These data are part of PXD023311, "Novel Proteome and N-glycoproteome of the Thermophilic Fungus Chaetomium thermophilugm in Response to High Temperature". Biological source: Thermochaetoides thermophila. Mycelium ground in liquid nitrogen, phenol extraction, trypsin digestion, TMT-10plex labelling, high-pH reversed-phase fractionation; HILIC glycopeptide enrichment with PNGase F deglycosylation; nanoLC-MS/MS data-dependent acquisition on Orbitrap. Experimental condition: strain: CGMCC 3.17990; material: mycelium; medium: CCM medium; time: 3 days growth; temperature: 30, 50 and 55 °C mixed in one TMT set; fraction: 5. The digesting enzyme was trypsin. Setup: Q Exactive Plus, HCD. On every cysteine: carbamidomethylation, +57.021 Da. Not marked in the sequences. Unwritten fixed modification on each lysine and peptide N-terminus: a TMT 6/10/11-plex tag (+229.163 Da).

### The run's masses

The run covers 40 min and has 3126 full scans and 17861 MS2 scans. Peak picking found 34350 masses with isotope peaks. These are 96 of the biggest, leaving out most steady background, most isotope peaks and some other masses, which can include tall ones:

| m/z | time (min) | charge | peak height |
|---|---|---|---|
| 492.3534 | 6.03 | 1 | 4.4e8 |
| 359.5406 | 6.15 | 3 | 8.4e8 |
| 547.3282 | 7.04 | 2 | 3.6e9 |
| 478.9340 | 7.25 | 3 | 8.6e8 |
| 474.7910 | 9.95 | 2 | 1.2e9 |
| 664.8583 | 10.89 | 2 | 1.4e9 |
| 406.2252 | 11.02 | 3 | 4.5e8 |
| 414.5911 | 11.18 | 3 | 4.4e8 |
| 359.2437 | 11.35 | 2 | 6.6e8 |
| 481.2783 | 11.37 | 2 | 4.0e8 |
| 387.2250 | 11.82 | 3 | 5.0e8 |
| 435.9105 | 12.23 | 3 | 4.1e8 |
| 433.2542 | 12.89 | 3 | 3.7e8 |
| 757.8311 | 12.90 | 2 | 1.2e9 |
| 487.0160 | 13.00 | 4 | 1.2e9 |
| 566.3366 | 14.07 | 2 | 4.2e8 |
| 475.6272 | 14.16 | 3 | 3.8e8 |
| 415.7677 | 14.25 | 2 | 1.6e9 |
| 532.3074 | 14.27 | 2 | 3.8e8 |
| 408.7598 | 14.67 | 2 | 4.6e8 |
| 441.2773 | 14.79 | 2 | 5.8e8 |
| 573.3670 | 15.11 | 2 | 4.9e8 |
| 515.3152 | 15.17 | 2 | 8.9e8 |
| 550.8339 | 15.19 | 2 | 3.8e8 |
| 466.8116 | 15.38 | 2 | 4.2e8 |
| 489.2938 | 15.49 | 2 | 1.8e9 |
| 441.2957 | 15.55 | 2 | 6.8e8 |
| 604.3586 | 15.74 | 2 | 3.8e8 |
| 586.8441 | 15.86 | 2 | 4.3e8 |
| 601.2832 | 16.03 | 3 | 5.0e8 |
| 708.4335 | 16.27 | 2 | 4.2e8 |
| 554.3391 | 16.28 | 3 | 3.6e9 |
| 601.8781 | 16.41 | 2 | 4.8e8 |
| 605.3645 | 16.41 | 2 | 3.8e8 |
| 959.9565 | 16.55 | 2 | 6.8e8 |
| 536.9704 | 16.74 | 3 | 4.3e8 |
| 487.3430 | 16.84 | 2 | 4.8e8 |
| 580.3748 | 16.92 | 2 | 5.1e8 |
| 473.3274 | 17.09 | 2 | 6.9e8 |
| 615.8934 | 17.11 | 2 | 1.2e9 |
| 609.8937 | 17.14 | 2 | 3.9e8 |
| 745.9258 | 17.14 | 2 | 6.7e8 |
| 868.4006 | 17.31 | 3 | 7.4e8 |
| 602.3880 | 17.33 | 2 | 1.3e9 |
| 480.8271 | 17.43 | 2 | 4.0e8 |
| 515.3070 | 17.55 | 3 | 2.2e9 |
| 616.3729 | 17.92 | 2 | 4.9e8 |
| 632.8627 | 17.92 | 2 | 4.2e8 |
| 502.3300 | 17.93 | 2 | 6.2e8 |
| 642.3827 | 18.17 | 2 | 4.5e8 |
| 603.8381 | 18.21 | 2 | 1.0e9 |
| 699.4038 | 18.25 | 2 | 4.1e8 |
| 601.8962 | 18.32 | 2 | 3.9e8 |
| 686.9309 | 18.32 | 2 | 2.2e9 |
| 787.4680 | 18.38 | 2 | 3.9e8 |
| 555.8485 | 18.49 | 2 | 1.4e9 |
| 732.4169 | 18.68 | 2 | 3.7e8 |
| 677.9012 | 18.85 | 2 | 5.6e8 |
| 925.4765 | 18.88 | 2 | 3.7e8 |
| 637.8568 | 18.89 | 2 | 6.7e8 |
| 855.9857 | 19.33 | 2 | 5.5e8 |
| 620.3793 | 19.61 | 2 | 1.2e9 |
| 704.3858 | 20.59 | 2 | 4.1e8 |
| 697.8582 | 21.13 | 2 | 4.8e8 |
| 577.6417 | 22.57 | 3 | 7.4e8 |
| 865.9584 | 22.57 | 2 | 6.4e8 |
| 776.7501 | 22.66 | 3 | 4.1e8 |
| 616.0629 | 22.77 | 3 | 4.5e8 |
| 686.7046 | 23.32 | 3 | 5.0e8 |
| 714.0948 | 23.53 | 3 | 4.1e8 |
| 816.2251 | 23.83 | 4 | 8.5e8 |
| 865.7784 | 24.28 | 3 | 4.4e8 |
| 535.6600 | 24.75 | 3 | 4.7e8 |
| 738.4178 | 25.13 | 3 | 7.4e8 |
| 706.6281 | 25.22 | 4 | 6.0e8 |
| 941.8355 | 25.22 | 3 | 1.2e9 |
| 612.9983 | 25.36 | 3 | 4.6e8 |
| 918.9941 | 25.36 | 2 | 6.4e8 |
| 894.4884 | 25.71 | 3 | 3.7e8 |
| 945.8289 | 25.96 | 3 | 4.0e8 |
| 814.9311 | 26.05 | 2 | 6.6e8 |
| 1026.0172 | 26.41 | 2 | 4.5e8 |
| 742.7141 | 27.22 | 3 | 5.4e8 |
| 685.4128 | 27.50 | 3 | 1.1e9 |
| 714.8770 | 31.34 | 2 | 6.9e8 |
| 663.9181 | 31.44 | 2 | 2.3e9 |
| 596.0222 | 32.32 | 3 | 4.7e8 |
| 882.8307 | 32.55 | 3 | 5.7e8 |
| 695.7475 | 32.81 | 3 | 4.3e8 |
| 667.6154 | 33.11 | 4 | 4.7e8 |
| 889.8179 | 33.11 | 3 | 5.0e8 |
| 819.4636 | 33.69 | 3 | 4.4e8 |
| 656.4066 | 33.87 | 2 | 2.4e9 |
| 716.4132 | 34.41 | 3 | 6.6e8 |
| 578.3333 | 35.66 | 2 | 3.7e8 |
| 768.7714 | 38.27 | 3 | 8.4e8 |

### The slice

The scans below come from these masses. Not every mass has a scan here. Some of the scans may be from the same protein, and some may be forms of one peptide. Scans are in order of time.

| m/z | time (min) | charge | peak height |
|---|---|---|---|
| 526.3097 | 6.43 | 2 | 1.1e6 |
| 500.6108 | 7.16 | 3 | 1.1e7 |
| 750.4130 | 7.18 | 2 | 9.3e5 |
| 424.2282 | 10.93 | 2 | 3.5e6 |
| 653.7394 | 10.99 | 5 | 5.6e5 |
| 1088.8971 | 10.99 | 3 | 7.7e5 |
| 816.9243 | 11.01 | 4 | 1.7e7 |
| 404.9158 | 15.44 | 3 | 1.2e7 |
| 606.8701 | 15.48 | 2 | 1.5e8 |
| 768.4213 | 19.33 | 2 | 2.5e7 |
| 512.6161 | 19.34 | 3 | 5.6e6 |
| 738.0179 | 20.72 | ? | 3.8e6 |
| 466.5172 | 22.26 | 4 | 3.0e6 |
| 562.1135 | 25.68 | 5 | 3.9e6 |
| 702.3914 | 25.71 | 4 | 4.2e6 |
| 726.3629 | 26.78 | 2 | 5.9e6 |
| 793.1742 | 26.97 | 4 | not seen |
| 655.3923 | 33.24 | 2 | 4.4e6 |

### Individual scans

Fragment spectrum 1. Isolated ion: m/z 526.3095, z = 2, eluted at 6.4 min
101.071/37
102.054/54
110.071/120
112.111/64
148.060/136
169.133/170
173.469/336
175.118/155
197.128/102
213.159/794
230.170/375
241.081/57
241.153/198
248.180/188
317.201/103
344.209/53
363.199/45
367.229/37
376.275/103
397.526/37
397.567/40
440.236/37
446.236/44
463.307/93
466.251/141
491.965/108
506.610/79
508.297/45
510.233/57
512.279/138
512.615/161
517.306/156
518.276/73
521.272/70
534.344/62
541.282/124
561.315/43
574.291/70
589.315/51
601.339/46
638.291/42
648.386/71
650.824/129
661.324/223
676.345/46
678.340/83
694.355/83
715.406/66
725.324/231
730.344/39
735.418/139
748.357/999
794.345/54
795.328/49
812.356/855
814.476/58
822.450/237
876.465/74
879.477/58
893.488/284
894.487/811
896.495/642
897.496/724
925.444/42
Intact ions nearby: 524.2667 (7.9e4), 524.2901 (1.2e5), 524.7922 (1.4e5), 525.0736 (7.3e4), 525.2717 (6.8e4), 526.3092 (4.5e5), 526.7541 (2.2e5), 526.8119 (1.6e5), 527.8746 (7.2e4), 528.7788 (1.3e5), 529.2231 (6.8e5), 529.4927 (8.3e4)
Interpreted peaks: cleaved tag at 230.170 | b1 at 317.201 | y1 at 376.275 | prec-H2O++ at 517.306 | b4 at 518.276 | y3 at 534.344 | y5 at 648.386 | b6 at 676.345 | y6 at 735.418
Candidate sequences:
- SSGGGTK [0.40]
Protein: U3 small nucleolar ribonucleoprotein protein lcp5-like protein (CTHT_0037520, G0S7Z2, Chaetomium thermophilum), if the peptide is right

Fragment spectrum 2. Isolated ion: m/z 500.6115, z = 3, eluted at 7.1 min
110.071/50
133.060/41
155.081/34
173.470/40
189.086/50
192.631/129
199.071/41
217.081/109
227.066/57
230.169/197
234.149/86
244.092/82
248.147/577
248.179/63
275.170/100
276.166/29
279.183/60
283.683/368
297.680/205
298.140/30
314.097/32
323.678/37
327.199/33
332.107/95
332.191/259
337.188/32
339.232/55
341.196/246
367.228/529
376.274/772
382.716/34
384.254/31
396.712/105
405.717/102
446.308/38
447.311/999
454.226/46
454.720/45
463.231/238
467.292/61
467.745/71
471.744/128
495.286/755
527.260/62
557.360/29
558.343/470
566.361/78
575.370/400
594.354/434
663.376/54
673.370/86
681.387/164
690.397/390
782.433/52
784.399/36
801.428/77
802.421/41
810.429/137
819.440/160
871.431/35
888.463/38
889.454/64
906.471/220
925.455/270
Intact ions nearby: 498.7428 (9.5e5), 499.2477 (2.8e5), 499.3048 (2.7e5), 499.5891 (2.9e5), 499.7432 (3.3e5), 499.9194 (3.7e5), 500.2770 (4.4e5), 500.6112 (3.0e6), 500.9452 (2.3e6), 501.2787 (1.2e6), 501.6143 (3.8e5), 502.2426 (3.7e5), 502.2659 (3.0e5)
Interpreted peaks: H immonium at 110.071 | int SE-CO at 189.086 | int SE-H2O at 199.071 | int SE at 217.081 | cleaved tag at 230.169 | int DQ at 244.092 | b2++ at 248.147 | b3++ at 297.680 | int SED-H2O at 314.097 | int SED at 332.107 | b4-H2O++ at 332.191 | y4-NH3++ at 337.188 | a1 at 339.232 | b4++ at 341.196 | b1 at 367.228 | y1 at 376.274 | b5-H2O++ at 396.712 | b5++ at 405.717 | y2 at 447.311 | b6-H2O++ at 454.226 | b6-NH3++ at 454.720 | b6++ at 463.231 | a2 at 467.292 | b2 at 495.286 | b7++ at 527.260 | y3-H2O at 557.360 | y3-NH3 at 558.343 | a3 at 566.361 | y3 at 575.370 | b3 at 594.354 | b4-H2O at 663.376 | y4-NH3 at 673.370 | b4 at 681.387 | y4 at 690.397 | a5 at 782.433 | y5-H2O at 801.428 | b5 at 810.429 | y5 at 819.440 | y6-H2O at 888.463 | y6 at 906.471 | b6 at 925.455
Candidate sequences:
- HQVSEDQAK [0.99]
Protein: Aconitate hydratase, mitochondrial (CTHT_0062780, G0SE79, Chaetomium thermophilum)

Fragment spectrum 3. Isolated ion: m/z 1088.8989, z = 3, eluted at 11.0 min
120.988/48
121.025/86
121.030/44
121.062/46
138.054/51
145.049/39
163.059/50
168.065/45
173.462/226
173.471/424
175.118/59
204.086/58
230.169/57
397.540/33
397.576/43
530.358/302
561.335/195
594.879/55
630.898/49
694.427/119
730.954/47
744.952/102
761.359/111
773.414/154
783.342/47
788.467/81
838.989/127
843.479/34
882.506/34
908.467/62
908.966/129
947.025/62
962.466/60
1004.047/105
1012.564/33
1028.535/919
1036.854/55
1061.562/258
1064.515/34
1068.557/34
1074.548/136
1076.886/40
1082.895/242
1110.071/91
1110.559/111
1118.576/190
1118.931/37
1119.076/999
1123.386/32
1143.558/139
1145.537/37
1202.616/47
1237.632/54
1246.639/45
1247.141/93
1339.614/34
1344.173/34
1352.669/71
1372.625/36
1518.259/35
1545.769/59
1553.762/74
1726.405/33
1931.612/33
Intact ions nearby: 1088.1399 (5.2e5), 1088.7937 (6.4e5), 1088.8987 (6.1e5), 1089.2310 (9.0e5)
Interpreted peaks: y1 at 175.118 | cleaved tag at 230.169 | b3++ at 530.358 | y5 at 561.335 | b4++ at 594.879 | b6++ at 694.427 | b7++ at 744.952 | y7 at 773.414 | b8++ at 788.467 | b9++ at 838.989 | b10++ at 882.506 | b11++ at 947.025 | b12++ at 1004.047 | y10 at 1028.535 | b13++ at 1061.562 | prec-H2O+++ at 1082.895 | b14-H2O++ at 1110.071 | b14-NH3++ at 1110.559 | b14++ at 1119.076 | y11 at 1143.558 | b16-NH3++ at 1202.616 | b17-H2O++ at 1237.632 | b17++ at 1246.639 | b17++ iso1 at 1247.141 | y23++ at 1339.614 | b19-NH3++ at 1344.173 | b19++ at 1352.669 | y13 at 1372.625 | b23++ at 1545.769
Candidate sequences:
- KKDEAQTSTSENDDPSAPDTITAR [0.99]
Protein: Metallo-beta-lactamase domain-containing protein (CTHT_0035210, G0S6Q4, Chaetomium thermophilum)

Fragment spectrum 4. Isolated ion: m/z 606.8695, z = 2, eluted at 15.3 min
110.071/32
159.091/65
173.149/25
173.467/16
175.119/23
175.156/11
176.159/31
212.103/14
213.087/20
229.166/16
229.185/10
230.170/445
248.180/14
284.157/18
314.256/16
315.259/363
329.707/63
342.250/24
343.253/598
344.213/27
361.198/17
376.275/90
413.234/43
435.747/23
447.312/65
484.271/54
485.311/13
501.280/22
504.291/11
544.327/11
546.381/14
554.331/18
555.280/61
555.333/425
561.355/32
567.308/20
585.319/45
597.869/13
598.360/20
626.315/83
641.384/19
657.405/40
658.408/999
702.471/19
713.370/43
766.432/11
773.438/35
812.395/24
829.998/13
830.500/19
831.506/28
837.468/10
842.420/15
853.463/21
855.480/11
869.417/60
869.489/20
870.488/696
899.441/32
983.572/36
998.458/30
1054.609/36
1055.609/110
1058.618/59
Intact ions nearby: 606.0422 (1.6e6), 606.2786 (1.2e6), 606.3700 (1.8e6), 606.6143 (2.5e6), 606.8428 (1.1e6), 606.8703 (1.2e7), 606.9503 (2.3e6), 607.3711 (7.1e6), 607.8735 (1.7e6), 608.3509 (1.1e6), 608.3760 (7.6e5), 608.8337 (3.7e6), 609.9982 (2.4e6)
Interpreted peaks: int PN at 212.103 | int PD at 213.087 | cleaved tag at 230.170 | a1 at 315.259 | y4++ at 329.707 | b1 at 343.253 | y1 at 376.275 | y6++ at 435.747 | y2 at 447.312 | y3-NH3 at 544.327 | b3 at 555.333 | y3 at 561.355 | prec-H2O++ at 597.869 | prec-NH3++ at 598.360 | y4-NH3 at 641.384 | y4 at 658.408 | b5 at 766.432 | y5 at 773.438 | b6 at 837.468 | y6-NH3 at 853.463 | y6 at 870.488
Candidate sequences:
- IPDPNAK [0.99]
Protein: Calnexin-like protein (CTHT_0053590, G0SBH4, Chaetomium thermophilum)

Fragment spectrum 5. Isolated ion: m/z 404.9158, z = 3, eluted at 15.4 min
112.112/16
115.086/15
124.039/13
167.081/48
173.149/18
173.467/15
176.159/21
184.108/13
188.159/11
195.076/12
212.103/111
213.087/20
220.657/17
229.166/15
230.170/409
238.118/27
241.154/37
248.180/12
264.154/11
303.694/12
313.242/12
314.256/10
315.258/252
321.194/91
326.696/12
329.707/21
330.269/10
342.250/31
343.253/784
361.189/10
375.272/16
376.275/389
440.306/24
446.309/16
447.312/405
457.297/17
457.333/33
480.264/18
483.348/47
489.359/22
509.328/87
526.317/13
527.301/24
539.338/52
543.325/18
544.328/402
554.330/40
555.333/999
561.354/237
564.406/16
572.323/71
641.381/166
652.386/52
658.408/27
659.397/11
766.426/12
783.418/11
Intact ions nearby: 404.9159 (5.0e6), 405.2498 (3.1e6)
Same neutral mass as scan 4, in a different charge state and at about the same time. Recurring here: that scan's b1, b3, b5, y1, y2, y3, y4 and y4++.
Interpreted peaks: int PN-CO at 184.108 | int PN at 212.103 | int PD at 213.087 | cleaved tag at 230.170 | a1 at 315.258 | y4-NH3++ at 321.194 | y4++ at 329.707 | b1 at 343.253 | y1 at 376.275 | b2 at 440.306 | y2 at 447.312 | y3-NH3 at 544.328 | b3 at 555.333 | y3 at 561.354 | y4-NH3 at 641.381 | b4 at 652.386 | y4 at 658.408 | b5 at 766.426
Candidate sequences:
- IPDPNAK [0.99]
Protein: Calnexin-like protein (CTHT_0053590, G0SBH4, Chaetomium thermophilum)

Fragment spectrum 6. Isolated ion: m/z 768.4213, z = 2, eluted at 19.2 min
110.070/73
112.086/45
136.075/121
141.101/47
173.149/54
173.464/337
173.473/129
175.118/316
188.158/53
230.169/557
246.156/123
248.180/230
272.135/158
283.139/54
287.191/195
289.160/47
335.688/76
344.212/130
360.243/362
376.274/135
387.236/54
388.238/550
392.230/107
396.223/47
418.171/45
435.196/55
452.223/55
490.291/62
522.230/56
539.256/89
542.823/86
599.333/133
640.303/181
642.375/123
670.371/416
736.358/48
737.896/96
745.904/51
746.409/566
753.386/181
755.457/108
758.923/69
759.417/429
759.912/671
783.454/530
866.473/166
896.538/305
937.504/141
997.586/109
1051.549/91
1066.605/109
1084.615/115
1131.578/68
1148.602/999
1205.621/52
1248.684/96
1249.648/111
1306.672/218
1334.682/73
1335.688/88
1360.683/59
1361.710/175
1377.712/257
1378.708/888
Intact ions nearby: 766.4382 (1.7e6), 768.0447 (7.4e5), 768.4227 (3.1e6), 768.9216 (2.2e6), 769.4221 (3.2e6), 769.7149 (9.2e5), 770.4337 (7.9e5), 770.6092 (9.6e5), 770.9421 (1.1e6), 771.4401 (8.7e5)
Interpreted peaks: R-NH3 immonium at 112.086 | Y immonium at 136.075 | y1 at 175.118 | cleaved tag at 230.169 | y2-NH3 at 272.135 | int PNA at 283.139 | b1 at 287.191 | y2 at 289.160 | a2 at 360.243 | b2 at 388.238 | int PNAI at 396.223 | y3-NH3 at 435.196 | y3 at 452.223 | y4-NH3 at 522.230 | y4 at 539.256 | b4 at 599.333 | y5 at 640.303 | a5 at 642.375 | b5 at 670.371 | y6-NH3 at 736.358 | y6 at 753.386 | a6 at 755.457 | prec-H2O++ at 759.417 | prec-NH3++ at 759.912 | b6 at 783.454 | y7 at 866.473 | b7 at 896.538 | y8 at 937.504 | b8 at 997.586 | y9 at 1051.549 | b9-H2O at 1066.605 | b9 at 1084.615 | y10-NH3 at 1131.578 | y10 at 1148.602 | y11 at 1249.648 | b11 at 1361.710
Candidate sequences:
- GTPNAILTSYNR [0.99]
Protein: Aconitate hydratase, mitochondrial (CTHT_0062780, G0SE79, Chaetomium thermophilum)

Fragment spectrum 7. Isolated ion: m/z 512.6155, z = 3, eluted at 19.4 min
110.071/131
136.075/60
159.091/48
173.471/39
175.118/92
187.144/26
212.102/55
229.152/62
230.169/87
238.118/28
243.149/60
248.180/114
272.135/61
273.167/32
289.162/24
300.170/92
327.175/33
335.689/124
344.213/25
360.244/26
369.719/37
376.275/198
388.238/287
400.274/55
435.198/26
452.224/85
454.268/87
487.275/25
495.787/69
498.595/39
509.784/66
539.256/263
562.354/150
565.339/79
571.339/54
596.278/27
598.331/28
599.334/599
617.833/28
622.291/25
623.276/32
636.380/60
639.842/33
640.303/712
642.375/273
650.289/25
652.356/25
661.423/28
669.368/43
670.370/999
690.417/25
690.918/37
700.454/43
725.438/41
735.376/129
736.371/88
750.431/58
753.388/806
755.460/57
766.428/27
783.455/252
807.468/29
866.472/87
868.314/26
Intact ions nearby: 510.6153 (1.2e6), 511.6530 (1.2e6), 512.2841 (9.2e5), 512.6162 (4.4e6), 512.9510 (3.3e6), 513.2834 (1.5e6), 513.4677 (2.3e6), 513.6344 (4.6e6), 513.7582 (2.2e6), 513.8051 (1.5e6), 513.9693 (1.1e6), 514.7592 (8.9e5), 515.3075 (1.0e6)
The same neutral mass as scan 6, at another charge and at about the same time. The peaks in common include scan 6's b6, y1, y2, y3, y4, y5, y6 and y7.
Interpreted peaks: Y immonium at 136.075 | y1 at 175.118 | int PN at 212.102 | cleaved tag at 230.169 | y2-NH3 at 272.135 | y2 at 289.162 | a2 at 360.244 | b2 at 388.238 | y3-NH3 at 435.198 | y3 at 452.224 | y4 at 539.256 | a4 at 571.339 | b4 at 599.334 | y5-H2O at 622.291 | y5-NH3 at 623.276 | y5 at 640.303 | a5 at 642.375 | b5-H2O at 652.356 | b5 at 670.370 | y6-H2O at 735.376 | y6 at 753.388 | a6 at 755.460 | b6-NH3 at 766.428 | b6 at 783.455 | y7 at 866.472
Candidate sequences:
- GTPNAILTSYNR [0.99]
Protein: Aconitate hydratase, mitochondrial (CTHT_0062780, G0SE79, Chaetomium thermophilum)

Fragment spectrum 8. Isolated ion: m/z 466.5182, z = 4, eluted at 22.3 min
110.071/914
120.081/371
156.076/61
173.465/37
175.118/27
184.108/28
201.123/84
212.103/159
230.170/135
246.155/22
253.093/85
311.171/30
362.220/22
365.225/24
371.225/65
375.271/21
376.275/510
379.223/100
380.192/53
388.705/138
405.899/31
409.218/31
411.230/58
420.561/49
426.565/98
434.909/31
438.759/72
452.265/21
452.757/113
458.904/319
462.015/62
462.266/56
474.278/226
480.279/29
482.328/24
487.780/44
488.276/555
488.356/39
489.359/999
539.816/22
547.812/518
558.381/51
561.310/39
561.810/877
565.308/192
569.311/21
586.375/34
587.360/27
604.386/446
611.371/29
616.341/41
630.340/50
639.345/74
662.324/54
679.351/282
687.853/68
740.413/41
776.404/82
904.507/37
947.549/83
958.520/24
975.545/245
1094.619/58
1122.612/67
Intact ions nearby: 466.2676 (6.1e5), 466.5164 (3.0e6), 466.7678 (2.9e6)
Interpreted peaks: H immonium at 110.071 | F immonium at 120.081 | cleaved tag at 230.170 | int HN(deam) at 253.093 | y4++ at 371.225 | y1 at 376.275 | b4++ at 379.223 | b8+++ at 420.561 | b5++ at 452.757 | b9+++ at 458.904 | prec-H2O++++ at 462.015 | prec-NH3++++ at 462.266 | y6++ at 480.279 | b2-NH3 at 482.328 | b6++ at 488.276 | y2 at 489.359 | b7++ at 561.810 | y3-H2O at 586.375 | y3-NH3 at 587.360 | y3 at 604.386 | b3-NH3 at 611.371 | b8++ at 630.340 | b9++ at 687.853 | b4-NH3 at 740.413 | b5 at 904.507 | a6 at 947.549 | b6-NH3 at 958.520 | b6 at 975.545 | a7 at 1094.619 | b7 at 1122.612
Candidate sequences:
- IREEFAFHN(deam)LK [0.99]
Protein: Putative GTP binding protein (CTHT_0001700, G0RZ49, Chaetomium thermophilum)

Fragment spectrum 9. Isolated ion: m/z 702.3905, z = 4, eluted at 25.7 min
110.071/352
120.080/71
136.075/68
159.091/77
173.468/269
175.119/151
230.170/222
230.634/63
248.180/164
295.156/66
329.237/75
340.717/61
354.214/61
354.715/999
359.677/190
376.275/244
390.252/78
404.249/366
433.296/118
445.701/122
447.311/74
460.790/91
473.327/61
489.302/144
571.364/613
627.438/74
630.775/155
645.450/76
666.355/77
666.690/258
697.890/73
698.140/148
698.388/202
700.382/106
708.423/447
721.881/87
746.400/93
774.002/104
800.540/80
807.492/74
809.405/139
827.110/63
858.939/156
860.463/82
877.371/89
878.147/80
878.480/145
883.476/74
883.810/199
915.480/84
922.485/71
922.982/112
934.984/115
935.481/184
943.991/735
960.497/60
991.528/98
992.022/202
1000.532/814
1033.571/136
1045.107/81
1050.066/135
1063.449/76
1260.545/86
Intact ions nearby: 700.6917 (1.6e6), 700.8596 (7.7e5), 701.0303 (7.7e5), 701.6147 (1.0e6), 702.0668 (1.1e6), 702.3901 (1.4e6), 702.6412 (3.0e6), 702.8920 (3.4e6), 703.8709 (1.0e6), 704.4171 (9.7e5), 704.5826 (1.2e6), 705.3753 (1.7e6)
Interpreted peaks: H immonium at 110.071 | y1 at 175.119 | cleaved tag at 230.170 | y3++ at 230.634 | y4++ at 295.156 | b1 at 329.237 | b4++ at 354.715 | y5++ at 359.677 | b5++ at 404.249 | y7++ at 445.701 | b6++ at 460.790 | b7++ at 489.302 | b3 at 571.364 | int GLVK at 627.438 | y11++ at 630.775 | prec-H2O++++ at 697.890 | prec-NH3++++ at 698.140 | prec-NH3++++ iso1 at 698.388 | y17+++ at 700.382 | b4 at 708.423 | b10++ at 774.002 | b5 at 807.492 | y12++ at 809.405 | y13++ at 858.939 | b20+++ at 878.147 | b20+++ iso1 at 878.480 | y14++ at 915.480 | y15-H2O++ at 934.984 | y15-NH3++ at 935.481 | y15++ at 943.991 | y16-H2O++ at 991.528 | y16-NH3++ at 992.022 | y16++ at 1000.532 | b16++ at 1045.107 | y17++ at 1050.066 | y11 at 1260.545
Candidate sequences:
- VLEHVLGLVKPGSEGDEERER [0.99]
Protein: Protein kinase domain-containing protein (CTHT_0047180, G0S9U2, Chaetomium thermophilum)

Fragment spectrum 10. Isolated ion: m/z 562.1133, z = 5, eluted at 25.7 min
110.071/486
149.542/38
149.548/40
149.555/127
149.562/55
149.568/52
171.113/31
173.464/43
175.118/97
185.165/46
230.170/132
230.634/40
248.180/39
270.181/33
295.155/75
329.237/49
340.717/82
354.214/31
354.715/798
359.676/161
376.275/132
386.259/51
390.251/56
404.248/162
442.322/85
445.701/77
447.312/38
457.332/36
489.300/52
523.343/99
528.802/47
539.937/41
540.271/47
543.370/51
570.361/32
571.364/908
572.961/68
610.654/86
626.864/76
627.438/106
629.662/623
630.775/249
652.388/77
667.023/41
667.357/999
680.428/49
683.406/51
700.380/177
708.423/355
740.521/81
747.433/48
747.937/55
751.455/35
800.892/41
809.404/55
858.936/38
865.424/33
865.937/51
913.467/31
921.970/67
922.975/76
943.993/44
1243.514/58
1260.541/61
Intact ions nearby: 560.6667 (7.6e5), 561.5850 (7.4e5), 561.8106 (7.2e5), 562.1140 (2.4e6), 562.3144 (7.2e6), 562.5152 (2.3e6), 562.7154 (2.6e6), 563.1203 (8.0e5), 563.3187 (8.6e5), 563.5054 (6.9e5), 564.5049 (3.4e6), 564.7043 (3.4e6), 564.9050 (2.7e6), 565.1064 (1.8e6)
Same neutral mass as scan 9, at another charge and at about the same time. The peaks in common include that scan's y5++, y7++, y11, y11++, y12++, y13++, y15++ and y17+++.
Interpreted peaks: H immonium at 110.071 | int LG at 171.113 | y1 at 175.118 | cleaved tag at 230.170 | y3++ at 230.634 | int VLG at 270.181 | y4++ at 295.155 | b1 at 329.237 | b4++ at 354.715 | y5++ at 359.676 | b5++ at 404.248 | b2 at 442.322 | y7++ at 445.701 | int VK at 457.332 | b7++ at 489.300 | y12+++ at 539.937 | y12+++ iso1 at 540.271 | a3 at 543.370 | b3 at 571.364 | y13+++ at 572.961 | y14+++ at 610.654 | int GLVK at 627.438 | y15+++ at 629.662 | y11++ at 630.775 | y16+++ at 667.357 | a4 at 680.428 | y17+++ at 700.380 | b4 at 708.423 | y12-NH3++ at 800.892 | y12++ at 809.404 | y13++ at 858.936 | y15++ at 943.993 | y11-NH3 at 1243.514 | y11 at 1260.541
Candidate sequences:
- VLEHVLGLVKPGSEGDEERER [0.99]
Protein: Protein kinase domain-containing protein (CTHT_0047180, G0S9U2, Chaetomium thermophilum)

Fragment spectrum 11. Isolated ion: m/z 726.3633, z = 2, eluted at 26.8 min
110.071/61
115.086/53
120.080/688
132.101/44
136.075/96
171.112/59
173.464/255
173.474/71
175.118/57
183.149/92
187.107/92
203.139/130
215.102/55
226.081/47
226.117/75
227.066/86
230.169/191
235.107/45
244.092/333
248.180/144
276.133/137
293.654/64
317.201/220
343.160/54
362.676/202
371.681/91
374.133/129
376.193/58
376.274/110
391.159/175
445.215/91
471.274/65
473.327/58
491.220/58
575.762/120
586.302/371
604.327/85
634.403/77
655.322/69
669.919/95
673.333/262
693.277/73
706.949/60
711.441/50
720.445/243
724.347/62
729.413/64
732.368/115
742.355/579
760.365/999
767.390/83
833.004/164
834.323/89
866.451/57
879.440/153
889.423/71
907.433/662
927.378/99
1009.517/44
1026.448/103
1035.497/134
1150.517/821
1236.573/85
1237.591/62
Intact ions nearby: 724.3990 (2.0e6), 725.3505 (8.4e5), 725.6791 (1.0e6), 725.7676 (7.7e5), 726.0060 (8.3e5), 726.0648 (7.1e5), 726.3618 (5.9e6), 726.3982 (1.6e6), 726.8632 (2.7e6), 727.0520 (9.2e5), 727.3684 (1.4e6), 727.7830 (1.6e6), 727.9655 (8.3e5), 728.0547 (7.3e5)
Interpreted peaks: F immonium at 120.080 | y1 at 132.101 | int VA at 171.112 | int DV-CO at 187.107 | y2 at 203.139 | int DV at 215.102 | cleaved tag at 230.169 | int SF at 235.107 | int QD at 244.092 | int FQ at 276.133 | b1 at 317.201 | int QDV at 343.160 | int FQD at 391.159 | b3 at 471.274 | b4 at 586.302 | b5-H2O at 655.322 | b5 at 673.333 | a6 at 732.368 | b6-H2O at 742.355 | b6 at 760.365 | a7 at 879.440 | b7-H2O at 889.423 | b7 at 907.433 | b8 at 1035.497 | b9 at 1150.517
Candidate sequences:
- SPGDSSFQDVAL [0.99]
Protein: Chitin biosynthesis protein (CTHT_0012620, G0S177, Chaetomium thermophilum)

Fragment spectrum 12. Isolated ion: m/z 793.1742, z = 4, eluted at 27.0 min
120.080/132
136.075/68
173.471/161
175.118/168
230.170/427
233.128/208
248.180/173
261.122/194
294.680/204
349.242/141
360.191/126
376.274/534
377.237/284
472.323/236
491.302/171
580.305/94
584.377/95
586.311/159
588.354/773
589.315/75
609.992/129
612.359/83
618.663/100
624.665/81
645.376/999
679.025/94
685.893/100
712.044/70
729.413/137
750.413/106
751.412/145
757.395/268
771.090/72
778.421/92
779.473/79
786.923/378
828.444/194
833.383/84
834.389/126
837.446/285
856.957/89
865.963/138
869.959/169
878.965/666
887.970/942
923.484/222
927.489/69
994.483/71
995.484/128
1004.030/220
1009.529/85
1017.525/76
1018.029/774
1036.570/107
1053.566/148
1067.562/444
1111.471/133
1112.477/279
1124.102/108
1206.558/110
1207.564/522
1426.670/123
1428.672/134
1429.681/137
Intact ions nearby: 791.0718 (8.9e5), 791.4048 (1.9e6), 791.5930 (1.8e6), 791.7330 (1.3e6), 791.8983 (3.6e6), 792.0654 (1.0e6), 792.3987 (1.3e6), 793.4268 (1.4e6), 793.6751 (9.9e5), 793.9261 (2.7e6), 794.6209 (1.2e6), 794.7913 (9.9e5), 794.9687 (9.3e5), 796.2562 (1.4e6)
Interpreted peaks: F immonium at 120.080 | Y immonium at 136.075 | cleaved tag at 230.170 | int PY-CO at 233.128 | int PY at 261.122 | y3++ at 294.680 | int PYV at 360.191 | y1 at 376.274 | y2 at 491.302 | y3 at 588.354 | b6++ at 612.359 | b12+++ at 624.665 | y4 at 645.376 | b13+++ at 679.025 | b7++ at 685.893 | b14+++ at 712.044 | b8++ at 729.413 | b9++ at 786.923 | b10-H2O++ at 828.444 | b10++ at 837.446 | b11-H2O++ at 878.965 | b11++ at 887.970 | y6 at 923.484 | b12-H2O++ at 927.489 | b13++ at 1018.029 | y7 at 1036.570 | b14++ at 1067.562 | b15++ at 1124.102
Candidate sequences:
- KLHQEEFSN(deam)TTPYVIMFGPDK [0.99]
Protein: Calnexin-like protein (CTHT_0053590, G0SBH4, Chaetomium thermophilum)

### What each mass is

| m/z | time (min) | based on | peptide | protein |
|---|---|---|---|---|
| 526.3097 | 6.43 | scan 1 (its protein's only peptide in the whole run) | SSGGGTK (only a guess) | U3 small nucleolar ribonucleoprotein protein lcp5-like protein (G0S7Z2), if the peptide is right (rests on one peptide) |
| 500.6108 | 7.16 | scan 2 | HQVSEDQAK | Aconitate hydratase, mitochondrial (G0SE79) |
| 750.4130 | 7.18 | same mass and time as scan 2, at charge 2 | HQVSEDQAK | Aconitate hydratase, mitochondrial (G0SE79) |
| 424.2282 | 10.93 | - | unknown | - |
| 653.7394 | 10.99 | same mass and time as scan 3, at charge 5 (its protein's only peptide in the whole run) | KKDEAQTSTSENDDPSAPDTITAR | Metallo-beta-lactamase domain-containing protein (G0S6Q4) (rests on one peptide) |
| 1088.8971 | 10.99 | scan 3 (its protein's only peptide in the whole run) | KKDEAQTSTSENDDPSAPDTITAR | Metallo-beta-lactamase domain-containing protein (G0S6Q4) (rests on one peptide) |
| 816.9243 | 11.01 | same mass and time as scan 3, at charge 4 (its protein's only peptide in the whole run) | KKDEAQTSTSENDDPSAPDTITAR | Metallo-beta-lactamase domain-containing protein (G0S6Q4) (rests on one peptide) |
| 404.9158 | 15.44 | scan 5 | IPDPNAK | Calnexin-like protein (G0SBH4) |
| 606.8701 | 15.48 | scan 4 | IPDPNAK | Calnexin-like protein (G0SBH4) |
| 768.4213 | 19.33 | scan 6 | GTPNAILTSYNR | Aconitate hydratase, mitochondrial (G0SE79) |
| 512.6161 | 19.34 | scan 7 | GTPNAILTSYNR | Aconitate hydratase, mitochondrial (G0SE79) |
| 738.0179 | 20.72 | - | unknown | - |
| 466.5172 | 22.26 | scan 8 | IREEFAFHN(deam)LK | Putative GTP binding protein (G0RZ49) |
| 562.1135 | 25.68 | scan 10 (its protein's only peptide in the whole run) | VLEHVLGLVKPGSEGDEERER | Protein kinase domain-containing protein (G0S9U2) (rests on one peptide) |
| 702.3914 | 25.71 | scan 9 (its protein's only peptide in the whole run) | VLEHVLGLVKPGSEGDEERER | Protein kinase domain-containing protein (G0S9U2) (rests on one peptide) |
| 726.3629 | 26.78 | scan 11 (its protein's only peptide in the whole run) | SPGDSSFQDVAL | Chitin biosynthesis protein (G0S177) (rests on one peptide) |
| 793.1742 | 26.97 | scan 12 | KLHQEEFSN(deam)TTPYVIMFGPDK | Calnexin-like protein (G0SBH4) |
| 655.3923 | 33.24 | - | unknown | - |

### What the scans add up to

- Scans 2, 6 and 7: 2 peptides of Aconitate hydratase, mitochondrial (CTHT_0062780, G0SE79, Chaetomium thermophilum). These scans cover residues 486-497 and 786-794 of its 812 residues.
- Scans 4, 5 and 12: 2 peptides of Calnexin-like protein (CTHT_0053590, G0SBH4, Chaetomium thermophilum). These scans cover residues 166-186 and 282-288 of its 575 residues.